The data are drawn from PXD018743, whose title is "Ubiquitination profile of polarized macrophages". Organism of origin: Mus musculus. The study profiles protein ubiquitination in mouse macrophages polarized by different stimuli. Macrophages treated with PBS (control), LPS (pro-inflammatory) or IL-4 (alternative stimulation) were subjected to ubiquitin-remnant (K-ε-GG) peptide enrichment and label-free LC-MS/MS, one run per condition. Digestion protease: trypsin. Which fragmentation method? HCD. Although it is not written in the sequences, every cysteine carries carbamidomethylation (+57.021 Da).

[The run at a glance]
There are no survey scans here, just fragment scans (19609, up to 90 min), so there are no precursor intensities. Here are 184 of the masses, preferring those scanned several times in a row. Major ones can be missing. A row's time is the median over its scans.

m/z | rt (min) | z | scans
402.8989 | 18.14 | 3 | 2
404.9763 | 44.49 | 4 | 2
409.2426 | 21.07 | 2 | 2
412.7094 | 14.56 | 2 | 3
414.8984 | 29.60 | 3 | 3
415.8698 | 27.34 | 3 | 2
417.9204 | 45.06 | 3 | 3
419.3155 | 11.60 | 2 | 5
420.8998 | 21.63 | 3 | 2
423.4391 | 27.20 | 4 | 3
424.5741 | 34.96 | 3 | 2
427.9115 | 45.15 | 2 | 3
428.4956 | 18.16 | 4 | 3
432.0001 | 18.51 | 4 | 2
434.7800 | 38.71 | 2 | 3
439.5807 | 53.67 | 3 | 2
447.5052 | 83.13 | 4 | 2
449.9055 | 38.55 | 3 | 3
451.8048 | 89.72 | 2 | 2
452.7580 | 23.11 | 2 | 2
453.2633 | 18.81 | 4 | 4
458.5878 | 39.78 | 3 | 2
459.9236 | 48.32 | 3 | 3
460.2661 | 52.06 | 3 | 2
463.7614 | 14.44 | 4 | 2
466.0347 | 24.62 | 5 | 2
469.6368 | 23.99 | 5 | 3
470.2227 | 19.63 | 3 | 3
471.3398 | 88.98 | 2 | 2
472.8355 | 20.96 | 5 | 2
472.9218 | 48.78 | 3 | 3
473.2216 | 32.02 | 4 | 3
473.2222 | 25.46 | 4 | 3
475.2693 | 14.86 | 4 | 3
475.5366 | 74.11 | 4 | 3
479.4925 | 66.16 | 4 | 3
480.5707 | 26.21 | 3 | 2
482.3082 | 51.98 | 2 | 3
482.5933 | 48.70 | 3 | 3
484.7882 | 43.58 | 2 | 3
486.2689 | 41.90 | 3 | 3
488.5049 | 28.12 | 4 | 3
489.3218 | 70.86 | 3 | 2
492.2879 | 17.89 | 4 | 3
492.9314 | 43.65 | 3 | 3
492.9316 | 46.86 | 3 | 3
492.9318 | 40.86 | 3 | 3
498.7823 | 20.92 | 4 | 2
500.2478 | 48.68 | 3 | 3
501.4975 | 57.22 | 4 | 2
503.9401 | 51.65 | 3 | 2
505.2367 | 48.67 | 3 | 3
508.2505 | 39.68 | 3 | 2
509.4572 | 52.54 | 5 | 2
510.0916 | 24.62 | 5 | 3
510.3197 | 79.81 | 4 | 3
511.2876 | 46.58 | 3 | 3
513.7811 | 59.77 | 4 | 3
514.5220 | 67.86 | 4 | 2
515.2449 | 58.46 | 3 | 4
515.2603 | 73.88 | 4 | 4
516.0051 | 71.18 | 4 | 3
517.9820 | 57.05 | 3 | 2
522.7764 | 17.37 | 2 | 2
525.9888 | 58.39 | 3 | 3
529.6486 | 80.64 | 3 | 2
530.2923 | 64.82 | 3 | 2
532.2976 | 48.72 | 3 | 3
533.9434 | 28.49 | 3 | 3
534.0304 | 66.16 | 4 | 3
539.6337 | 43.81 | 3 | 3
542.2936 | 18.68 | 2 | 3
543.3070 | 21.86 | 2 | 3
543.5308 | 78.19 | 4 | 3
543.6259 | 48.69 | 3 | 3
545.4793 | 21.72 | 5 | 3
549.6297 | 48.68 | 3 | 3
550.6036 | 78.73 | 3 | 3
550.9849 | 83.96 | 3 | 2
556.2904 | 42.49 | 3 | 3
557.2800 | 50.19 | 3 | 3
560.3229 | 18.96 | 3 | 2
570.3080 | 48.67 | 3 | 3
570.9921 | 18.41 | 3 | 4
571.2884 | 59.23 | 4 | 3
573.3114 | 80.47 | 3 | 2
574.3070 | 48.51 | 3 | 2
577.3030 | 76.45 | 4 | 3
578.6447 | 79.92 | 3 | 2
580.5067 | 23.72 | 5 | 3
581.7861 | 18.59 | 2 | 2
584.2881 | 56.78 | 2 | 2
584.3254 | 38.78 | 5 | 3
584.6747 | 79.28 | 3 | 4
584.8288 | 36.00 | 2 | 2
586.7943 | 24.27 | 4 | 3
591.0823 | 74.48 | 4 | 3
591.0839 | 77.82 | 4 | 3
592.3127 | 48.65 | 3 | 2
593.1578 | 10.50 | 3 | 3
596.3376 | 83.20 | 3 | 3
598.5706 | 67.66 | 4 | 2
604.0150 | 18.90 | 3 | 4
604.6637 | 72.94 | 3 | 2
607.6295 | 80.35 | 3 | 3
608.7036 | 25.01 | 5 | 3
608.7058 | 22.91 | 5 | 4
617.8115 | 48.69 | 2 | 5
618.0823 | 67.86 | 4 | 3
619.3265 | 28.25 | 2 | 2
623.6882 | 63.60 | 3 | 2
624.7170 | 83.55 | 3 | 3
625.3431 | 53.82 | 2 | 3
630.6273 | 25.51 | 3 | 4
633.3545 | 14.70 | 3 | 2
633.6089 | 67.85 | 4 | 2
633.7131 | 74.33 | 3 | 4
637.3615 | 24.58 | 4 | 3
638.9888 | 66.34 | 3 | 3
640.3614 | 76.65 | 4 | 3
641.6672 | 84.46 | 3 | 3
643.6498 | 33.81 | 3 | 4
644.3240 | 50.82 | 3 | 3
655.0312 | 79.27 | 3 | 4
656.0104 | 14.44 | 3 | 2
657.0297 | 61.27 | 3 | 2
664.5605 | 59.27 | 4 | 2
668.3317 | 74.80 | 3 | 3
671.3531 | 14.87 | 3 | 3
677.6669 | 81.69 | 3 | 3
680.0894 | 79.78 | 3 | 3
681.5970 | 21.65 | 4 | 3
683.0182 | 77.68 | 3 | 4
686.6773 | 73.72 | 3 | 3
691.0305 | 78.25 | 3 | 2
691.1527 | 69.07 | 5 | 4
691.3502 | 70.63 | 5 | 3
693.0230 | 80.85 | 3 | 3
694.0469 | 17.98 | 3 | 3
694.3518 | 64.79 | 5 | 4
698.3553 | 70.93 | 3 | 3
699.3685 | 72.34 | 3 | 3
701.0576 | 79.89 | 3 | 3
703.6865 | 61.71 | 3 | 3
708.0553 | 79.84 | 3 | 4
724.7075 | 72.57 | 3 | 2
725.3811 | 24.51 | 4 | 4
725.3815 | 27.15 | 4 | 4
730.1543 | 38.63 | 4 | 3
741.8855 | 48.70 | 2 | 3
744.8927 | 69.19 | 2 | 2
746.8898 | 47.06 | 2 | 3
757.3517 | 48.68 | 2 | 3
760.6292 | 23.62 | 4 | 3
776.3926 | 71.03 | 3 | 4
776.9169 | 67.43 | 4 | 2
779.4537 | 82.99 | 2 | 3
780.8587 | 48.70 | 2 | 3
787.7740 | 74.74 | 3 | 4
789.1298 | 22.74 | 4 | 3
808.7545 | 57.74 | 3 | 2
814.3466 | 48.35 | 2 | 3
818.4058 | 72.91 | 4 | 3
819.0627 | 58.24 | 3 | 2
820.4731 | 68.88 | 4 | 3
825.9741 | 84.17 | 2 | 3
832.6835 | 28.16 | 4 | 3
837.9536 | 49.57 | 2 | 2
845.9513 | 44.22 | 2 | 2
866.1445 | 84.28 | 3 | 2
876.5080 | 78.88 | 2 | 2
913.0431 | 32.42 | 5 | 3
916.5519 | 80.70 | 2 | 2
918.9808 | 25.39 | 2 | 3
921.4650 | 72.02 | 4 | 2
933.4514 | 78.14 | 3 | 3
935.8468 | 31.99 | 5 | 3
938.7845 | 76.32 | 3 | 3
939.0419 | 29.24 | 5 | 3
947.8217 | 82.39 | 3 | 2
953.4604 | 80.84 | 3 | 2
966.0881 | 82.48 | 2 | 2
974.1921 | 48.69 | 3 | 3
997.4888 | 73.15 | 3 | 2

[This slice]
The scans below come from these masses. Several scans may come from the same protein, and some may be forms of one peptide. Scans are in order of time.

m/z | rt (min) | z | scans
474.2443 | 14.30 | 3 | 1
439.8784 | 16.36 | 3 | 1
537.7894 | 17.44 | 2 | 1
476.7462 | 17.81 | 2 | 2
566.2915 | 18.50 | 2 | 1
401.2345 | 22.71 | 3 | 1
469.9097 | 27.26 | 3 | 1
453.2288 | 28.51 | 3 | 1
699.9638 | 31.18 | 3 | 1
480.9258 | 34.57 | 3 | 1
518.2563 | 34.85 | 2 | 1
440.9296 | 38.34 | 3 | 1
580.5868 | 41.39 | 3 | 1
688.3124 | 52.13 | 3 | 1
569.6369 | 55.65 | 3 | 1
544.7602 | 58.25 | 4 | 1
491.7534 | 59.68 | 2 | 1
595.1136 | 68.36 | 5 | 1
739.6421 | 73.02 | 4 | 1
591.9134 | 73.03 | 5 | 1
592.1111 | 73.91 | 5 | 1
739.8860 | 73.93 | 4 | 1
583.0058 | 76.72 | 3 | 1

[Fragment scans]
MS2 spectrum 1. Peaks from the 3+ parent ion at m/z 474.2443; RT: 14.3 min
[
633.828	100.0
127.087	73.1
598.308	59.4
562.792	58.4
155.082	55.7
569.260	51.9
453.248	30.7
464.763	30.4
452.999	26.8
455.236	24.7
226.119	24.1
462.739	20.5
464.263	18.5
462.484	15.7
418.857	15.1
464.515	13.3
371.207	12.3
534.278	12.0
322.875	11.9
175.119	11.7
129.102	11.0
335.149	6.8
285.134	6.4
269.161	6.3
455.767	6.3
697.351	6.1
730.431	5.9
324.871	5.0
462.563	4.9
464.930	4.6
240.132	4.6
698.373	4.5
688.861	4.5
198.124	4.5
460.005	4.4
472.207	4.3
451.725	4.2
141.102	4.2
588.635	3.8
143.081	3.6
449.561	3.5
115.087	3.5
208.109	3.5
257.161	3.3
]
Matched peaks: 115.087 -> internal AA-CO, 127.087 -> a2, 143.081 -> internal AA, 155.082 -> b2, 175.119 -> y1, 198.124 -> a3, 208.109 -> b3-H2O, 226.119 -> b3, 240.132 -> internal PAA, 257.161 -> internal QK, 285.134 -> y4++, 335.149 -> y2, 455.236 -> y11+++, 472.207 -> y3, 534.278 -> y7++, 562.792 -> y8++, 569.260 -> y4, 598.308 -> y9++, 633.828 -> y10++, 697.351 -> y5
Peptide: GPAAGK(gg)QKPHCR - probable or GPAAGKQK(gg)PHCR - outside chance
From: General transcription factor 3C polypeptide 2 (Gtf3c2, Q8BL74)

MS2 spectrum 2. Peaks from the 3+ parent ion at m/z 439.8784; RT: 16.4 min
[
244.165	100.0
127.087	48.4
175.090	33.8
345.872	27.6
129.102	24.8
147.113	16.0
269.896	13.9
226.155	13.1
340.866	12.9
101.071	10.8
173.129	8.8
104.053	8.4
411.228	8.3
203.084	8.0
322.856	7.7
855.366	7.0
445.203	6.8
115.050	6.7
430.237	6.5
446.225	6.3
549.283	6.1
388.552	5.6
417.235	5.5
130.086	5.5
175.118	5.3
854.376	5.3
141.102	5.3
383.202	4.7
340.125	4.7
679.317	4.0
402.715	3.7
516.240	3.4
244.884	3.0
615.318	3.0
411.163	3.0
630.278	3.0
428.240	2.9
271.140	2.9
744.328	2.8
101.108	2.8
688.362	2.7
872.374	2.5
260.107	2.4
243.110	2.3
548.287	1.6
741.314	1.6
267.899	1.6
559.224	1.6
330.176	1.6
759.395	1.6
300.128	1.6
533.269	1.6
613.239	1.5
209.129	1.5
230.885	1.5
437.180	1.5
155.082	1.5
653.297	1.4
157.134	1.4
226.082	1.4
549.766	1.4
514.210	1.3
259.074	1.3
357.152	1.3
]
Matched peaks: 101.071 -> Imm-Q, 101.108 -> Imm-K, 104.053 -> Imm-M, 129.102 -> y1-H2O, 130.086 -> y1-NH3, 147.113 -> y1, 175.090 -> a2, 203.084 -> b2, 226.155 -> y2-H2O, 244.165 -> y2, 300.128 -> internal NNA, 357.152 -> internal QNN, 445.203 -> internal K(gg)SD, 446.225 -> y4, 516.240 -> internal AK(gg)SD, 549.766 -> y9-NH3++, 559.224 -> b5, 613.239 -> b6-NH3, 688.362 -> y5, 759.395 -> y6
Peptide: AMQNNAK(gg)SDPK - secure
From: Proteasomal ubiquitin receptor ADRM1 (Adrm1, Q9JKV1)

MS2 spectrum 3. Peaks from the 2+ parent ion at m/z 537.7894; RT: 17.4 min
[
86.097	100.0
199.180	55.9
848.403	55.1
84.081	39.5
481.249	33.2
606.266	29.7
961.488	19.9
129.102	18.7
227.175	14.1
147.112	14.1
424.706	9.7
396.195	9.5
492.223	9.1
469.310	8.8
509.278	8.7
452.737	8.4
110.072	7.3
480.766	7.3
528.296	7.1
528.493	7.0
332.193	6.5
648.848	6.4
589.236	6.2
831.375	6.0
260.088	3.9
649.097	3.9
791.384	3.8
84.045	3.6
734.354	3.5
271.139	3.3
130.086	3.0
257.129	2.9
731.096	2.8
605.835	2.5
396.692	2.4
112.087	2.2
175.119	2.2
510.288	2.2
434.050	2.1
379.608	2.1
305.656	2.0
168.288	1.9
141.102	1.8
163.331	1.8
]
Matched peaks: 84.045 -> Imm-Q-NH3, 84.081 -> Imm-K-NH3, 86.097 -> Imm-L/I, 129.102 -> y1-H2O, 130.086 -> y1-NH3, 147.112 -> y1, 199.180 -> a2, 227.175 -> b2, 332.193 -> y3, 424.706 -> y6++, 469.310 -> b3, 481.249 -> y7++, 492.223 -> y4, 589.236 -> y5-NH3, 606.266 -> y5, 831.375 -> y6-NH3, 848.403 -> y6, 961.488 -> y7
Peptide: ILK(gg)NCGQK - secure
From: Coatomer subunit alpha (Copa, Q8CIE6)

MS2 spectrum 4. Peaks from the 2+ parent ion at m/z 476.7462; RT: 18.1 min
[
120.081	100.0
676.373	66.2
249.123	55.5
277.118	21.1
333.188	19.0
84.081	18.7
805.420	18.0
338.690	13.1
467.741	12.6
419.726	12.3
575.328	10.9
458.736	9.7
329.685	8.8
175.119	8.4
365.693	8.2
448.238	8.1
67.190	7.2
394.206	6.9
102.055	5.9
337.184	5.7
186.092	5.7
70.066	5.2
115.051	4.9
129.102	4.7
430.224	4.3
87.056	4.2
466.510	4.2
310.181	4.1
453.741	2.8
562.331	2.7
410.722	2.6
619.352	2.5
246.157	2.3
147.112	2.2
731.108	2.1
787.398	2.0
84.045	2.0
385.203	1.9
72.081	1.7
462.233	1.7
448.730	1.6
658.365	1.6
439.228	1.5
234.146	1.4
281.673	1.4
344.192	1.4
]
Matched peaks: 84.045 -> Imm-E-H2O, 102.055 -> Imm-E, 120.081 -> Imm-F, 175.119 -> y1, 246.157 -> y2, 249.123 -> a2, 277.118 -> b2, 329.685 -> y5-H2O++, 333.188 -> y3, 338.690 -> y5++, 344.192 -> internal TK(gg), 394.206 -> y6-H2O++, 467.741 -> precursor-H2O++, 575.328 -> y4, 658.365 -> y5-H2O, 676.373 -> y5, 787.398 -> y6-H2O, 805.420 -> y6
Peptide: FETK(gg)SAR - secure
From: Coatomer subunit alpha (Copa, Q8CIE6)

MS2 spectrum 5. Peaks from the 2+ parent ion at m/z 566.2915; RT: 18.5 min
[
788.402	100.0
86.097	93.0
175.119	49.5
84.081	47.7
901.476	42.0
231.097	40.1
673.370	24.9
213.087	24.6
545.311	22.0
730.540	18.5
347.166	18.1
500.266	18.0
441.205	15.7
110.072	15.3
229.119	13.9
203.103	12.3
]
Matched peaks: 86.097 -> Imm-L/I, 175.119 -> y1, 203.103 -> a2, 213.087 -> b2-H2O, 229.119 -> internal LD, 231.097 -> b2, 441.205 -> b4-H2O, 545.311 -> y3, 673.370 -> y4, 788.402 -> y5, 901.476 -> y6
Peptide: ETLDQQK(gg)R - secure
From: Coatomer subunit alpha (Copa, Q8CIE6)

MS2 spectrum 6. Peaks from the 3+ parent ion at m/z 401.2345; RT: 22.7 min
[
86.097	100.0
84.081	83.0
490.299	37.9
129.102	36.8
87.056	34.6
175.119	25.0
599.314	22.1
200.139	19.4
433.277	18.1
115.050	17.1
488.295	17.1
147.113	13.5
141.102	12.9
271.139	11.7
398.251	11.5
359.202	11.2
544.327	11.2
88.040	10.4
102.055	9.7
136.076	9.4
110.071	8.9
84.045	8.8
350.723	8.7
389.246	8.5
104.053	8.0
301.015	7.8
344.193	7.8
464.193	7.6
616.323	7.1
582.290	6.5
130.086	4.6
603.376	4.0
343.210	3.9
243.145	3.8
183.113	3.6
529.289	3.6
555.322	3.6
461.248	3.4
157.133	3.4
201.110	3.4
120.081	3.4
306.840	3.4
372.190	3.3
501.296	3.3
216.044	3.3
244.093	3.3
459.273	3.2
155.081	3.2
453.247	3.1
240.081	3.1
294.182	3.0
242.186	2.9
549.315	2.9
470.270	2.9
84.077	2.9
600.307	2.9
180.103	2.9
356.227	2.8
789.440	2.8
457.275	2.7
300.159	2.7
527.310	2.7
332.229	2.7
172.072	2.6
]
Matched peaks: 84.045 -> Imm-E-H2O, 84.081 -> Imm-K-NH3, 86.097 -> Imm-L/I, 87.056 -> a1, 102.055 -> Imm-E, 129.102 -> y1-H2O, 130.086 -> y1-NH3, 147.113 -> y1, 200.139 -> a2, 300.159 -> b5++, 356.227 -> b3, 389.246 -> y2, 453.247 -> b4-NH3, 457.275 -> internal ITK(gg), 470.270 -> b4, 490.299 -> y3, 544.327 -> y8++, 582.290 -> b5-NH3, 599.314 -> b5, 603.376 -> y4
Peptide: NLKNEITK(gg)K - secure
From: Coatomer subunit alpha (Copa, Q8CIE6)

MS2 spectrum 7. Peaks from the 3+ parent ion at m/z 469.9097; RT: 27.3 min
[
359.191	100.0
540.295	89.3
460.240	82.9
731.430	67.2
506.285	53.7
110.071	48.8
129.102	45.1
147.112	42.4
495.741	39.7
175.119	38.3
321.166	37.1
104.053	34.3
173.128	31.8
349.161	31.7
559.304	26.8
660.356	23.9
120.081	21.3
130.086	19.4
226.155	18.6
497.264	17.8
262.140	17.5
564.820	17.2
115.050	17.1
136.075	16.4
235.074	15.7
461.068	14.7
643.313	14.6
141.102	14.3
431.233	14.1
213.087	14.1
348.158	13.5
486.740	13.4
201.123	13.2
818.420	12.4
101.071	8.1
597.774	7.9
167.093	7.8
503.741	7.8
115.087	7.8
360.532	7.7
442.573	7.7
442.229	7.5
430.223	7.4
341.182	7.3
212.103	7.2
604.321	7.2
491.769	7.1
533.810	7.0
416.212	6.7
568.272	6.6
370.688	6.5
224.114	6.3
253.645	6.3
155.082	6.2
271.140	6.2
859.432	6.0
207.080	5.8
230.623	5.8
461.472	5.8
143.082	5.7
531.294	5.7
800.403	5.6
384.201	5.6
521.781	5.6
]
Matched peaks: 104.053 -> Imm-M, 129.102 -> y1-H2O, 130.086 -> y1-NH3, 147.112 -> y1, 207.080 -> a2, 230.623 -> y4++, 235.074 -> b2, 262.140 -> y2, 341.182 -> y3-H2O, 348.158 -> b3, 359.191 -> y3, 442.229 -> y4-H2O, 460.240 -> y4, 521.781 -> y9-H2O++, 559.304 -> y5, 660.356 -> y6, 800.403 -> y8-H2O, 818.420 -> y8
Peptide: M(ox)SLK(gg)GTTVTPDK - secure
From: Proteasomal ubiquitin receptor ADRM1 (Adrm1, Q9JKV1)

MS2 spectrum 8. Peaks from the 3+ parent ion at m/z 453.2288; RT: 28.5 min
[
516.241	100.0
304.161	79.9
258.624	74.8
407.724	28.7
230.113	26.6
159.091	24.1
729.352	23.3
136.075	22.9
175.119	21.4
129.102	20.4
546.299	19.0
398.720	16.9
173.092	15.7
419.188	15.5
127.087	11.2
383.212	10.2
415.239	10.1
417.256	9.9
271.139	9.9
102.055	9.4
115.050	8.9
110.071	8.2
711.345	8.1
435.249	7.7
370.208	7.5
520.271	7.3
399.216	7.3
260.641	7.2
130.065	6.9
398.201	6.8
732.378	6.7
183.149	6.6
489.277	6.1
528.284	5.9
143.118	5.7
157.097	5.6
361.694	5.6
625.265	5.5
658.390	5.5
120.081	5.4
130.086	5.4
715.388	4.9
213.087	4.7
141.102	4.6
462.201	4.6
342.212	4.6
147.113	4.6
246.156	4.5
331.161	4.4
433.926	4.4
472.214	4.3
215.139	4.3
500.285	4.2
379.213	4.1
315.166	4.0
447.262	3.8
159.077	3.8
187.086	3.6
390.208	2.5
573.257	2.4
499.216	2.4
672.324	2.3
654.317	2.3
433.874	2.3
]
Matched peaks: 102.055 -> Imm-E, 129.102 -> a2, 157.097 -> b2, 159.077 -> internal GT, 175.119 -> y1, 213.087 -> internal PD, 258.624 -> y4++, 304.161 -> y2, 315.166 -> y5++, 419.188 -> y3, 472.214 -> internal K(gg)GDG, 499.216 -> y4-NH3, 500.285 -> b4, 516.241 -> y4, 654.317 -> b6-H2O, 672.324 -> b6, 711.345 -> b7-H2O, 729.352 -> b7
Peptide: VGTK(gg)GDGIPDER - secure
From: Transient receptor potential cation channel subfamily V member 2 (Trpv2, Q9WTR1)

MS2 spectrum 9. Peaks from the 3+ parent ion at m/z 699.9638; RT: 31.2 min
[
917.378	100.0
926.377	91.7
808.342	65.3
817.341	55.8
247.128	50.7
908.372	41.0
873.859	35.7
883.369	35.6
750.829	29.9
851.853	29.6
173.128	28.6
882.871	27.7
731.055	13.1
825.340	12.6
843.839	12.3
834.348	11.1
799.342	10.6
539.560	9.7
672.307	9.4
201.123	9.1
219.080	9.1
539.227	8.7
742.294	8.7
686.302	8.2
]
Matched peaks: 173.128 -> internal SL-CO, 201.123 -> internal SL, 219.080 -> internal MS, 247.128 -> y2, 686.302 -> b11-H2O++, 750.829 -> b12-H2O++, 808.342 -> b13-H2O++, 817.341 -> b13++, 873.859 -> b14-H2O++, 882.871 -> b14++, 883.369 -> b14++ isotope, 917.378 -> b15-H2O++, 926.377 -> b15++
Peptide: EGDTKDKK(gg)DEEEDMSLD - outside chance or EGDTKDK(gg)KDEEEDMSLD - outside chance or EGDTK(gg)DKKDEEEDMSLD - outside chance
From: Proteasomal ubiquitin receptor ADRM1 (Adrm1, Q9JKV1), if the peptide is right

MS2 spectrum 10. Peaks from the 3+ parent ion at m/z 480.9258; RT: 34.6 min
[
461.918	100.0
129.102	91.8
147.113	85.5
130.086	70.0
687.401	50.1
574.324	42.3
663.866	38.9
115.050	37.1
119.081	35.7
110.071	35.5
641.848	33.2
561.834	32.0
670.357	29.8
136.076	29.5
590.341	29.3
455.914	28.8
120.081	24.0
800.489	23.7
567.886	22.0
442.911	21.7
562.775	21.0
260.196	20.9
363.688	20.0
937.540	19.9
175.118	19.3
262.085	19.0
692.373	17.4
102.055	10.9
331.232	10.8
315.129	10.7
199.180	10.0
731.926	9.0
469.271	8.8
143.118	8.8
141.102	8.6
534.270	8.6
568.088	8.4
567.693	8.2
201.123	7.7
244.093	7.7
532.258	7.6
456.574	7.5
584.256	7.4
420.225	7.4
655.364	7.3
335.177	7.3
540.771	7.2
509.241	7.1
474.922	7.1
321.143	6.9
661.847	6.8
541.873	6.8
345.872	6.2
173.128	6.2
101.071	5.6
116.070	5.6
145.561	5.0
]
Matched peaks: 102.055 -> Imm-E, 110.071 -> Imm-H, 129.102 -> y1-H2O, 130.086 -> y1-NH3, 147.113 -> y1, 260.196 -> y2, 262.085 -> b2, 315.129 -> internal NEA, 321.143 -> b4++, 331.232 -> y3, 469.271 -> y8++, 474.922 -> precursor-H2O+++, 574.324 -> y5, 590.341 -> y9++, 661.847 -> y10-NH3++, 670.357 -> y10++, 687.401 -> y6, 800.489 -> y7, 937.540 -> y8
Peptide: TCK(gg)HLLNEALK - secure
From: Kelch-like protein 28 (Klhl28, Q9CR40)

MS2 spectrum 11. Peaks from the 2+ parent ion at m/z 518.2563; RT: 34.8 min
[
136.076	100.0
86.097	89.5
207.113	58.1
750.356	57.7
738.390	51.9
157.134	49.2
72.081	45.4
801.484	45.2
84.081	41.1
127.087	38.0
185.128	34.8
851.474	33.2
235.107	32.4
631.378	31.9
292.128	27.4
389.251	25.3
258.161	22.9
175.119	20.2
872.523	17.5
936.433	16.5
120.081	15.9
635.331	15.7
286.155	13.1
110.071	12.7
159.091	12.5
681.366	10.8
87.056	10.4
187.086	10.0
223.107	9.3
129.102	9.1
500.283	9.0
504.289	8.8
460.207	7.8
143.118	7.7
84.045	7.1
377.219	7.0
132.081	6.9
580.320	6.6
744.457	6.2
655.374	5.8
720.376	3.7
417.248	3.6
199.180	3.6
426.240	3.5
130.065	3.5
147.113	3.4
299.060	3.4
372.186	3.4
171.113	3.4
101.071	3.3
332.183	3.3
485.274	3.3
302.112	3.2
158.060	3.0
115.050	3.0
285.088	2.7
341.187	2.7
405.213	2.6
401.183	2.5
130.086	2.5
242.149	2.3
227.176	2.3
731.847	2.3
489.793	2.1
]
Matched peaks: 72.081 -> Imm-V, 159.091 -> Imm-W, 175.119 -> y1, 258.161 -> a2, 286.155 -> b2, 401.183 -> b3, 460.207 -> y6-NH3++, 504.289 -> y3, 635.331 -> y4, 750.356 -> y5, 936.433 -> y6
Peptide: VWDMSK(gg)R - secure
From: Coatomer subunit alpha (Copa, Q8CIE6)

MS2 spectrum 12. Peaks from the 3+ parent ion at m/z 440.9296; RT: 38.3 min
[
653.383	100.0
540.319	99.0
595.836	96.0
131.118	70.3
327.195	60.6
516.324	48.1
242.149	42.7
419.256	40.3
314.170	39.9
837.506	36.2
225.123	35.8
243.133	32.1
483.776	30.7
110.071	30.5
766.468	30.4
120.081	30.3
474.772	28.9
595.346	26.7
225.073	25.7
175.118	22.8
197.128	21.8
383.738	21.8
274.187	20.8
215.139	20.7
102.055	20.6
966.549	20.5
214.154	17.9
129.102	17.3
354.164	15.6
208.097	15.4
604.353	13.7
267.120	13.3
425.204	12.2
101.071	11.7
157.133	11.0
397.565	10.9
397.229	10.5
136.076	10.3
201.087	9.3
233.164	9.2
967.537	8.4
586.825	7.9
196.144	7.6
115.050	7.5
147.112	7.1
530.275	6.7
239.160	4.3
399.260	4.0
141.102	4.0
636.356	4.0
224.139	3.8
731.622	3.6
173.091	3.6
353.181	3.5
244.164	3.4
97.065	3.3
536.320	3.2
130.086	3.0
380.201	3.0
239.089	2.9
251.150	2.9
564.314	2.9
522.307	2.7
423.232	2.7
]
Matched peaks: 101.071 -> Imm-Q, 102.055 -> Imm-E, 110.071 -> Imm-H, 173.091 -> internal EA-CO, 175.118 -> y1, 201.087 -> internal EA, 214.154 -> a2, 215.139 -> internal LE-CO, 224.139 -> b2-H2O, 225.123 -> b2-NH3, 242.149 -> b2, 243.133 -> internal LE, 251.150 -> internal IH, 274.187 -> y2, 314.170 -> internal LEA, 327.195 -> y4++, 380.201 -> internal HK(gg), 383.738 -> y5++, 419.256 -> y6++, 474.772 -> y7-H2O++, 483.776 -> y7++, 516.324 -> y3, 540.319 -> y8++, 595.346 -> y9-H2O++, 595.836 -> y9-NH3++, 604.353 -> y9++, 636.356 -> y4-NH3, 653.383 -> y4, 766.468 -> y5, 837.506 -> y6, 966.549 -> y7
Peptide: LQLEAIHK(gg)VR - secure
From: General transcription factor 3C polypeptide 2 (Gtf3c2, Q8BL74)

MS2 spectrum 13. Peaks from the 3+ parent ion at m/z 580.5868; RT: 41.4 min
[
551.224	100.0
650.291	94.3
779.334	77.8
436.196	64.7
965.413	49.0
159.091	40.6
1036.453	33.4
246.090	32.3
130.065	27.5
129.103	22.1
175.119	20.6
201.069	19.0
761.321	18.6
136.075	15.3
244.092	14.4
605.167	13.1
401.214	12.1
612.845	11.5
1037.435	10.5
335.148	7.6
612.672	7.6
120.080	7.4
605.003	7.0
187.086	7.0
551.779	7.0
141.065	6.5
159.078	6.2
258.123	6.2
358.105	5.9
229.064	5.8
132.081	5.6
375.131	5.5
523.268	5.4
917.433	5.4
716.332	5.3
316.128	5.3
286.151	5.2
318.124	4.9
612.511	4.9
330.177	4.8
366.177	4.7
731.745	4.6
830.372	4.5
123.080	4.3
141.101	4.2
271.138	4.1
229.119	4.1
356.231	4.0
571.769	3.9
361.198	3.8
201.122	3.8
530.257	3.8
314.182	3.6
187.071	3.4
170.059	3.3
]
Matched peaks: 159.091 -> Imm-W, 175.119 -> y1, 201.122 -> internal EV-CO, 229.064 -> b2-NH3, 229.119 -> internal EV, 244.092 -> internal NE, 246.090 -> b2, 258.123 -> internal AW, 314.182 -> internal K(gg)A, 316.128 -> internal WE, 318.124 -> y2-NH3, 330.177 -> internal SK(gg), 335.148 -> y2, 358.105 -> b3-NH3, 375.131 -> b3, 401.214 -> internal SK(gg)A, 436.196 -> y3, 530.257 -> internal ESK(gg)A, 551.224 -> y4, 650.291 -> y5, 761.321 -> y6-H2O, 779.334 -> y6, 965.413 -> y7, 1036.453 -> y8
Peptide: MNESK(gg)AWEVDTCR - secure
From: Coatomer subunit alpha (Copa, Q8CIE6)

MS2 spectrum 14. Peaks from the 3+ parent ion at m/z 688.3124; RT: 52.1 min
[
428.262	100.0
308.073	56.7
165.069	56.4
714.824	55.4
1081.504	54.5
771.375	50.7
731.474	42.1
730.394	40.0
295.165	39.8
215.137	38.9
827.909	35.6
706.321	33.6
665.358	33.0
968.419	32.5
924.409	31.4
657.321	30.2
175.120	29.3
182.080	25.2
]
Matched peaks: 175.120 -> y1, 215.137 -> internal TL, 308.073 -> b2, 428.262 -> y4, 657.321 -> y10++, 706.321 -> y11-NH3++, 714.824 -> y11++, 771.375 -> y12++, 827.909 -> y13++, 924.409 -> y8
Peptide: M(ox)CTLIDK(gg)FDEHDGPVR - secure
From: Coatomer subunit alpha (Copa, Q8CIE6)

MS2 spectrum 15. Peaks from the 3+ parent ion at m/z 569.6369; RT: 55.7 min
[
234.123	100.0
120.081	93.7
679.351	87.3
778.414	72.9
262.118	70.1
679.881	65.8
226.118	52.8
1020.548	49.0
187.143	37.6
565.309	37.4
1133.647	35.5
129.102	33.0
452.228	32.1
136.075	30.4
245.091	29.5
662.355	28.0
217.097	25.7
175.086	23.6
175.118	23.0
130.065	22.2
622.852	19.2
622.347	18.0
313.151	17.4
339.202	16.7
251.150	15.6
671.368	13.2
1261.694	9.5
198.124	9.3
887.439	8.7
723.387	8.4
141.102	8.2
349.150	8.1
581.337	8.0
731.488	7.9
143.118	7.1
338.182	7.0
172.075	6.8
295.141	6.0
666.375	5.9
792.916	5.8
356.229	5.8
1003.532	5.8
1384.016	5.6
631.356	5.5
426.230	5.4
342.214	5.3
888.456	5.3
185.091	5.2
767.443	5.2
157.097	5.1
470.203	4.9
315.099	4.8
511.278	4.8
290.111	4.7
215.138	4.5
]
Matched peaks: 120.081 -> Imm-F, 136.075 -> Imm-Y, 157.097 -> internal SP-CO, 175.118 -> y1, 185.091 -> internal SP, 198.124 -> internal PQ-CO, 226.118 -> internal PQ, 234.123 -> a2, 245.091 -> b2-NH3, 262.118 -> b2, 295.141 -> internal SPQ-H2O, 313.151 -> internal SPQ, 338.182 -> y2, 339.202 -> internal PQI, 342.214 -> internal K(gg)V, 349.150 -> b3, 356.229 -> internal IK(gg), 426.230 -> internal SPQI, 452.228 -> y3, 565.309 -> y4, 581.337 -> internal PQIK(gg), 631.356 -> y9++, 671.368 -> y10-NH3++, 679.351 -> y5, 679.881 -> y10++, 723.387 -> y11++, 778.414 -> y6, 1003.532 -> y7-NH3, 1020.548 -> y7, 1133.647 -> y8, 1261.694 -> y9
Peptide: NFSPQIK(gg)VNLNYR - secure
From: Transient receptor potential cation channel subfamily V member 2 (Trpv2, Q9WTR1)

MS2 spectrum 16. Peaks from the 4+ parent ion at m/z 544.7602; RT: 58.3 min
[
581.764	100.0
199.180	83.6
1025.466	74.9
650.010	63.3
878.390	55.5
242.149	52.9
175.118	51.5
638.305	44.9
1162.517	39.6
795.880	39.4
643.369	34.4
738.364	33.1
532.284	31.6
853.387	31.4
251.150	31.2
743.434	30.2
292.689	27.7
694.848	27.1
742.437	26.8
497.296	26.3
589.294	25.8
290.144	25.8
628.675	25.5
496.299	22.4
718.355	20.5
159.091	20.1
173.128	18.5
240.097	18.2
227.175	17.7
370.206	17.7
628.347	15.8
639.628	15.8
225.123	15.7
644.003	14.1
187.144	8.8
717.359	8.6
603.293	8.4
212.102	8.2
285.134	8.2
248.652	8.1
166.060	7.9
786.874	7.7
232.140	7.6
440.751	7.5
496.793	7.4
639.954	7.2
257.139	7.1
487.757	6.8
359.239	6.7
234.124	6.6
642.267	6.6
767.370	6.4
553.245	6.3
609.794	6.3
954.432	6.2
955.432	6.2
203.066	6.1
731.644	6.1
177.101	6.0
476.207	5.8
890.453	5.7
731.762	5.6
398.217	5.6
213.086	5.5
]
Matched peaks: 159.091 -> Imm-W, 175.118 -> y1, 199.180 -> internal LI-CO, 203.066 -> internal DS, 225.123 -> b2-NH3, 227.175 -> internal LI, 242.149 -> b2, 251.150 -> internal IH, 257.139 -> internal HF-CO, 285.134 -> internal HF, 290.144 -> y2, 370.206 -> b3, 398.217 -> internal IHF, 532.284 -> y3, 581.764 -> y7++, 638.305 -> y8++, 694.848 -> y9++, 718.355 -> y4, 738.364 -> y10++, 786.874 -> y11-H2O++, 795.880 -> y11++, 853.387 -> y12++, 878.390 -> y5, 1025.466 -> y6, 1162.517 -> y7
Peptide: IQQTDDSLIHFCWK(gg)DR - secure
From: Proteasomal ubiquitin receptor ADRM1 (Adrm1, Q9JKV1)

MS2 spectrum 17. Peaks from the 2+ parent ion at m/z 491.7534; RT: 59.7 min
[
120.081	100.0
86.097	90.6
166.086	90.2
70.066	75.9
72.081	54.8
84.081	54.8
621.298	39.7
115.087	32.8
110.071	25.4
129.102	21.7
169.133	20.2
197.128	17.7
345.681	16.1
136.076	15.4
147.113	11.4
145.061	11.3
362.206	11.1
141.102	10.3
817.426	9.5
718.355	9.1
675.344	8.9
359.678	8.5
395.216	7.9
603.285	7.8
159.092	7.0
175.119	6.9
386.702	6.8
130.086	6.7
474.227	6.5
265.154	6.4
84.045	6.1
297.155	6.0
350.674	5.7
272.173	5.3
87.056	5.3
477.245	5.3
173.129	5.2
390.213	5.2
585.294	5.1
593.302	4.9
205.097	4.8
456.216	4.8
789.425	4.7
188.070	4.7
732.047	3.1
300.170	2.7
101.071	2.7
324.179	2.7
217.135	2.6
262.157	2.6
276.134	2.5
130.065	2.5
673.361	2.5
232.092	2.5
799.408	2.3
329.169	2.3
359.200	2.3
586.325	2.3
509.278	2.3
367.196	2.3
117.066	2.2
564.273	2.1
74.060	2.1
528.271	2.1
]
Matched peaks: 70.066 -> Imm-P, 72.081 -> Imm-V, 117.066 -> a2, 120.081 -> Imm-F, 145.061 -> b2, 166.086 -> y1, 169.133 -> internal PV-CO, 197.128 -> internal PV, 232.092 -> b3, 265.154 -> y2, 350.674 -> b6-H2O++, 359.678 -> b6++, 362.206 -> y3, 390.213 -> internal K(gg)F, 456.216 -> b4-H2O, 474.227 -> b4, 477.245 -> internal SK(gg)F, 509.278 -> y4, 593.302 -> a5, 603.285 -> b5-H2O, 621.298 -> b5, 718.355 -> b6, 789.425 -> a7, 799.408 -> b7-H2O, 817.426 -> b7
Peptide: SGSK(gg)FPVF - secure
From: Coatomer subunit alpha (Copa, Q8CIE6)

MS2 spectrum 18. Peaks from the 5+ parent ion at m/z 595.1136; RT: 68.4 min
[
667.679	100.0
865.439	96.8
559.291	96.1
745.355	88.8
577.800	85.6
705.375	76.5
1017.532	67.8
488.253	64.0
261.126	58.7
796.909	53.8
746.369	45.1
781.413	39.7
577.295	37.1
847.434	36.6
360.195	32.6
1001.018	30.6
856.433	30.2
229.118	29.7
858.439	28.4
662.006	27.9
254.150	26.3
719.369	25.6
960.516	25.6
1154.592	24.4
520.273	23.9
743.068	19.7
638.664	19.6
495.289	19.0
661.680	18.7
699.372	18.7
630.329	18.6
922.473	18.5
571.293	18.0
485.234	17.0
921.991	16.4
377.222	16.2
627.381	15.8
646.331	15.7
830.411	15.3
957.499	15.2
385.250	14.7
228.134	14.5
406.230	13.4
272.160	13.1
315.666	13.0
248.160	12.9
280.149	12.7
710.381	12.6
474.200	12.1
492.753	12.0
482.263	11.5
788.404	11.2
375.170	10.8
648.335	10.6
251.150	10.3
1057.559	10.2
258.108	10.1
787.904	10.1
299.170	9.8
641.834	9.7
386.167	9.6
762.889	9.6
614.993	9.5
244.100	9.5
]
Matched peaks: 228.134 -> internal VQ, 229.118 -> internal DL, 248.160 -> y2, 251.150 -> internal IH, 254.150 -> internal LSA-H2O, 258.108 -> internal AAD, 261.126 -> b2, 272.160 -> internal LSA, 299.170 -> internal VQA, 315.666 -> y6-H2O++, 360.195 -> b3, 375.170 -> internal M(ox)VQ, 386.167 -> internal QAAD, 406.230 -> y4, 488.253 -> b4, 495.289 -> b5-CH4SO, 520.273 -> y5, 559.291 -> b5, 577.295 -> y16+++, 577.800 -> y11++, 614.993 -> y17+++, 630.329 -> b6, 638.664 -> y18+++, 646.331 -> y12++, 648.335 -> y6, 667.679 -> y19+++, 705.375 -> y20+++, 719.369 -> y7, 743.068 -> y21+++, 745.355 -> b7, 781.413 -> y22+++, 787.904 -> y15-H2O++, 788.404 -> y15-NH3++, 796.909 -> y15++, 847.434 -> y8, 856.433 -> y16-H2O++, 858.439 -> b8, 865.439 -> y16++, 957.499 -> y18++, 960.516 -> y9, 1001.018 -> y19++, 1017.532 -> y10, 1057.559 -> y20++, 1154.592 -> y11
Peptide: LM(ox)VQAADLLSAIHTSLHHGIQAQNGTTK - secure
From: N-alpha-acetyltransferase 35, NatC auxiliary subunit (Naa35, Q6PHQ8)

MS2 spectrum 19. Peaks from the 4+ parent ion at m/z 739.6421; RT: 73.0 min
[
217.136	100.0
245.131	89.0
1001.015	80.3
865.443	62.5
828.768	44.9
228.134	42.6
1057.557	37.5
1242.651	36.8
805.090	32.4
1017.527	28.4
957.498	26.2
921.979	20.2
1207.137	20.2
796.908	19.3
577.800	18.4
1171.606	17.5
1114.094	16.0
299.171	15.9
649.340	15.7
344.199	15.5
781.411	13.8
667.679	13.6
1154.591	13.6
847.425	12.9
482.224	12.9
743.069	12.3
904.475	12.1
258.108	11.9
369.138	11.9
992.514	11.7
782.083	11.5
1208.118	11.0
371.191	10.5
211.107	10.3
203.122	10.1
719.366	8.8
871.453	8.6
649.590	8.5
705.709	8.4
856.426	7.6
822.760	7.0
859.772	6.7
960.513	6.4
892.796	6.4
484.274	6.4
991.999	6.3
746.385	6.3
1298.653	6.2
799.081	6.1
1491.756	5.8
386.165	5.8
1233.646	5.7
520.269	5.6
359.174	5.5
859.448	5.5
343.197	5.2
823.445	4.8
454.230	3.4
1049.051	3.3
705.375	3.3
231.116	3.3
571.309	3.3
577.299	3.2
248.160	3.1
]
Relative to scan 18, this peptide measures about 15.99 Da lighter. Shared peaks include that scan's y16+++, y18++, y19++, y19+++, y20++, y20+++, y21+++ and y22+++. Moved by the same mass: that scan's b2 to 245.131, b3 to 344.199.
Matched peaks: 203.122 -> internal MV-CO, 217.136 -> a2, 228.134 -> internal VQ, 231.116 -> internal MV, 245.131 -> b2, 248.160 -> y2, 258.108 -> internal AAD, 299.171 -> internal VQA, 344.199 -> b3, 359.174 -> internal MVQ, 371.191 -> internal AADL, 386.165 -> internal QAAD, 520.269 -> y5, 577.299 -> y16+++, 577.800 -> y11++, 667.679 -> y19+++, 705.375 -> y20+++, 719.366 -> y7, 743.069 -> y21+++, 746.385 -> y14++, 781.411 -> y22+++, 796.908 -> y15++, 805.090 -> y23+++, 828.768 -> y24+++, 847.425 -> y8, 856.426 -> y16-H2O++, 865.443 -> y16++, 871.453 -> y25+++, 904.475 -> y26+++, 921.979 -> y17++, 957.498 -> y18++, 960.513 -> y9, 991.999 -> y19-H2O++, 1001.015 -> y19++, 1017.527 -> y10, 1049.051 -> y20-NH3++, 1057.557 -> y20++, 1114.094 -> y21++, 1154.591 -> y11, 1171.606 -> y22++, 1207.137 -> y23++, 1233.646 -> y24-H2O++, 1242.651 -> y24++, 1491.756 -> y14
Peptide: LMVQAADLLSAIHTSLHHGIQAQNGTTK - secure
From: N-alpha-acetyltransferase 35, NatC auxiliary subunit (Naa35, Q6PHQ8)

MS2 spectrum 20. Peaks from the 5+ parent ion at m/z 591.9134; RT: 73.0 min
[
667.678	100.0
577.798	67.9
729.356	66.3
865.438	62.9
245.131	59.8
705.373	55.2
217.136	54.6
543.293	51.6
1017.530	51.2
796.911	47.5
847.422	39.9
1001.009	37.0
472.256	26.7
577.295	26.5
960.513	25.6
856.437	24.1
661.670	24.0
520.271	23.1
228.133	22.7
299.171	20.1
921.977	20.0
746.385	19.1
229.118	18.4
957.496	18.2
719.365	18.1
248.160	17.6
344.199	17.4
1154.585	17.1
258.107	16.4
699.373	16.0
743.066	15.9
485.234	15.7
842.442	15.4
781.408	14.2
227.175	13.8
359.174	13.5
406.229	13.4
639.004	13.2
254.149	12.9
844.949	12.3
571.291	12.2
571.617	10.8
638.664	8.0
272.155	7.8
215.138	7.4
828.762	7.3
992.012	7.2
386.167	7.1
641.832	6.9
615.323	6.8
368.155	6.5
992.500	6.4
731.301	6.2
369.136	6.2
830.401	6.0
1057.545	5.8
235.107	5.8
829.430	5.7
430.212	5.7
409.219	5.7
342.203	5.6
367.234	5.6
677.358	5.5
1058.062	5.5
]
Same neutral mass as scan 19, in a different charge state and at about the same time. Recurring here: that scan's y18++, y19++, y19+++, y20++, y20+++, y21+++, y22+++ and y24+++.
Matched peaks: 217.136 -> a2, 227.175 -> internal LL, 228.133 -> internal VQ, 229.118 -> internal DL, 245.131 -> b2, 248.160 -> y2, 258.107 -> internal AAD, 299.171 -> internal VQA, 342.203 -> internal DLL, 344.199 -> b3, 359.174 -> internal MVQ, 386.167 -> internal QAAD, 406.229 -> y4, 409.219 -> internal SAIH, 430.212 -> internal MVQA, 472.256 -> b4, 520.271 -> y5, 543.293 -> b5, 577.295 -> y16+++, 577.798 -> y11++, 638.664 -> y18+++, 639.004 -> y18+++ isotope, 667.678 -> y19+++, 705.373 -> y20+++, 719.365 -> y7, 729.356 -> b7, 743.066 -> y21+++, 746.385 -> y14++, 781.408 -> y22+++, 796.911 -> y15++, 828.762 -> y24+++, 830.401 -> y8-NH3, 842.442 -> b8, 847.422 -> y8, 856.437 -> y16-H2O++, 865.438 -> y16++, 921.977 -> y17++, 957.496 -> y18++, 960.513 -> y9, 992.012 -> y19-H2O++, 992.500 -> y19-NH3++, 1001.009 -> y19++, 1017.530 -> y10, 1057.545 -> y20++, 1154.585 -> y11
Peptide: LMVQAADLLSAIHTSLHHGIQAQNGTTK - secure
From: N-alpha-acetyltransferase 35, NatC auxiliary subunit (Naa35, Q6PHQ8)

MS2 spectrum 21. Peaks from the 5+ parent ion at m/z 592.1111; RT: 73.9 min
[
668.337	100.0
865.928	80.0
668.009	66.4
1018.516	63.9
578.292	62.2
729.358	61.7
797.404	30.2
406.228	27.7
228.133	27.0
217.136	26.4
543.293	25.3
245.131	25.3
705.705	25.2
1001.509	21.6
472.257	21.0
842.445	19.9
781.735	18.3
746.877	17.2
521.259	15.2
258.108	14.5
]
Relative to scan 19, the neutral mass is about 0.98 Da heavier. The peaks in common include scan 19's b2. Shifted by that mass, divided by the ion's charge: that scan's y5 to 521.259, y10 to 1018.516, y11++ to 578.292, y14++ to 746.877, y15++ to 797.404.
Matched peaks: 217.136 -> a2, 228.133 -> internal VQ, 245.131 -> b2, 258.108 -> internal AAD, 406.228 -> y4, 472.257 -> b4, 521.259 -> y5, 543.293 -> b5, 578.292 -> y11++, 668.009 -> y19+++, 705.705 -> y20+++, 729.358 -> b7, 746.877 -> y14++, 781.735 -> y22+++, 797.404 -> y15++, 842.445 -> b8, 865.928 -> y16++, 1001.509 -> y19++, 1018.516 -> y10
Peptide: LMVQAADLLSAIHTSLHHGIQAQN(deam)GTTK - secure
From: N-alpha-acetyltransferase 35, NatC auxiliary subunit (Naa35, Q6PHQ8)

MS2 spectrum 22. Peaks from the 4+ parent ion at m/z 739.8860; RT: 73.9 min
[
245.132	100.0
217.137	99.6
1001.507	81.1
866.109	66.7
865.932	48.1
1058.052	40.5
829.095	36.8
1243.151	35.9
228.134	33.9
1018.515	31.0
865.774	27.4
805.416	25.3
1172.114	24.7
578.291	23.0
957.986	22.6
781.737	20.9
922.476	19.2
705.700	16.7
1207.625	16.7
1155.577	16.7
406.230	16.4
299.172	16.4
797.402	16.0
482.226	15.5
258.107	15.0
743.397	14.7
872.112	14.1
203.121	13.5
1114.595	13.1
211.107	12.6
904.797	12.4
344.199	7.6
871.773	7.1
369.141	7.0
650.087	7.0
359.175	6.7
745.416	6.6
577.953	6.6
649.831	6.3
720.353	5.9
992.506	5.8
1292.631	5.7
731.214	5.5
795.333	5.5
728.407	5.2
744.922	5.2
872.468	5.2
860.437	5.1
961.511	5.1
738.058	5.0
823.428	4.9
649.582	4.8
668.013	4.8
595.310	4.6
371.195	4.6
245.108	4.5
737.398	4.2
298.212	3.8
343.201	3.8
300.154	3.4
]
The same neutral mass as scan 21, at another charge and at about the same time. Shared peaks include scan 21's y10, y11++, y15++, y16++, y19++, y19+++, y20+++ and y22+++.
Matched peaks: 217.137 -> a2, 228.134 -> internal VQ, 245.132 -> b2, 258.107 -> internal AAD, 299.172 -> internal VQA, 300.154 -> internal ADL, 344.199 -> b3, 359.175 -> internal MVQ, 371.195 -> internal AADL, 406.230 -> y4, 578.291 -> y11++, 668.013 -> y19+++, 705.700 -> y20+++, 720.353 -> y7, 743.397 -> y21+++, 781.737 -> y22+++, 797.402 -> y15++, 805.416 -> y23+++, 829.095 -> y24+++, 865.932 -> y16++, 871.773 -> y25+++, 872.112 -> y25+++ isotope, 904.797 -> y26+++, 922.476 -> y17++, 957.986 -> y18++, 992.506 -> y19-H2O++, 1001.507 -> y19++, 1018.515 -> y10, 1058.052 -> y20++, 1114.595 -> y21++, 1155.577 -> y11, 1172.114 -> y22++, 1207.625 -> y23++, 1243.151 -> y24++, 1292.631 -> y12
Peptide: LMVQAADLLSAIHTSLHHGIQAQN(deam)GTTK - probable
From: N-alpha-acetyltransferase 35, NatC auxiliary subunit (Naa35, Q6PHQ8)

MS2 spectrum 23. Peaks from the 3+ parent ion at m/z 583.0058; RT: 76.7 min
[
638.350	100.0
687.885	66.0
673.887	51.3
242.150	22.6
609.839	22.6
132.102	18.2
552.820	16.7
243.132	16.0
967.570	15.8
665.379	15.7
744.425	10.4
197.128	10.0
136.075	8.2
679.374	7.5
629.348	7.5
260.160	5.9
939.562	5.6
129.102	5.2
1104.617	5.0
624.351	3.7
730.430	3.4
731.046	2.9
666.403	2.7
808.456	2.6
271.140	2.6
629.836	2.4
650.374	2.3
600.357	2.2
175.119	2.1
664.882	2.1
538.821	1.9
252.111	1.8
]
Matched peaks: 132.102 -> y1, 242.150 -> y2-H2O, 243.132 -> y2-NH3, 260.160 -> y2, 271.140 -> internal NGV, 552.820 -> b9++, 609.839 -> b10++, 629.348 -> b11-H2O++, 629.836 -> b11-NH3++, 638.350 -> b11++, 666.403 -> b5, 679.374 -> b12-NH3++, 687.885 -> b12++, 744.425 -> b13++, 808.456 -> b14++, 967.570 -> b8
Peptide: RPWILTSLHNGVIQL - secure
From: Coatomer subunit alpha (Copa, Q8CIE6)

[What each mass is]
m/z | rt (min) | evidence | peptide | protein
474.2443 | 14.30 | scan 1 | GPAAGK(gg)QKPHCR (site uncertain) | Gtf3c2
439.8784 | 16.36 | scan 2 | AMQNNAK(gg)SDPK | Adrm1
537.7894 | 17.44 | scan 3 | ILK(gg)NCGQK | Copa
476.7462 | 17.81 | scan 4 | FETK(gg)SAR | Copa
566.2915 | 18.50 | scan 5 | ETLDQQK(gg)R | Copa
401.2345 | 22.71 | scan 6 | NLKNEITK(gg)K | Copa
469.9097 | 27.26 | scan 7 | M(ox)SLK(gg)GTTVTPDK | Adrm1
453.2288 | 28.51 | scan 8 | VGTK(gg)GDGIPDER | Trpv2
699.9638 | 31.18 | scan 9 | EGDTKDKK(gg)DEEEDMSLD (only a guess) | Adrm1, if the peptide is right
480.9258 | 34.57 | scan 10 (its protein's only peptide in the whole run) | TCK(gg)HLLNEALK | Klhl28 (rests on one peptide)
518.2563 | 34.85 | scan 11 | VWDMSK(gg)R | Copa
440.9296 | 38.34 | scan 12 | LQLEAIHK(gg)VR | Gtf3c2
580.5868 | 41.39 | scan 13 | MNESK(gg)AWEVDTCR | Copa
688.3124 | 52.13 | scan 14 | M(ox)CTLIDK(gg)FDEHDGPVR | Copa
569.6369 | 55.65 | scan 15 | NFSPQIK(gg)VNLNYR | Trpv2
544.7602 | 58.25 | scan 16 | IQQTDDSLIHFCWK(gg)DR | Adrm1
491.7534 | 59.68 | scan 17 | SGSK(gg)FPVF | Copa
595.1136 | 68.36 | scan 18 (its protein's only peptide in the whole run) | LM(ox)VQAADLLSAIHTSLHHGIQAQNGTTK | Naa35 (rests on one peptide)
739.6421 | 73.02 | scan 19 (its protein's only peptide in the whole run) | LMVQAADLLSAIHTSLHHGIQAQNGTTK | Naa35 (rests on one peptide)
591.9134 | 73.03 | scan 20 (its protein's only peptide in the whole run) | LMVQAADLLSAIHTSLHHGIQAQNGTTK | Naa35 (rests on one peptide)
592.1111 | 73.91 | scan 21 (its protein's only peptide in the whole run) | LMVQAADLLSAIHTSLHHGIQAQN(deam)GTTK | Naa35 (rests on one peptide)
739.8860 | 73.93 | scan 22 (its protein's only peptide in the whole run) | LMVQAADLLSAIHTSLHHGIQAQN(deam)GTTK | Naa35 (rests on one peptide)
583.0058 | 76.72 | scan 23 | RPWILTSLHNGVIQL | Copa

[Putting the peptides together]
- Scans 1 and 12: 2 peptides of General transcription factor 3C polypeptide 2 (Gtf3c2, Q8BL74). These scans cover residues 277-288 and 828-837 of its 907 residues.
- Scans 2, 7 and 16: 3 peptides of Proteasomal ubiquitin receptor ADRM1 (Adrm1, Q9JKV1). These scans cover residues 31-42, 49-64 and 380-390 of its 407 residues. Scan 9 may belong here too.
- Scans 3, 4, 5, 6, 11, 13, 14, 17 and 23: 9 peptides of Coatomer subunit alpha (Copa, Q8CIE6). These scans cover residues 5-11, 21-35, 40-55, 234-246, 275-281, 359-366, 439-447, 748-755 and 1076-1083 of its 1224 residues.
- Scans 8 and 15: 2 peptides of Transient receptor potential cation channel subfamily V member 2 (Trpv2, Q9WTR1). These scans cover residues 45-57 and 686-697 of its 756 residues.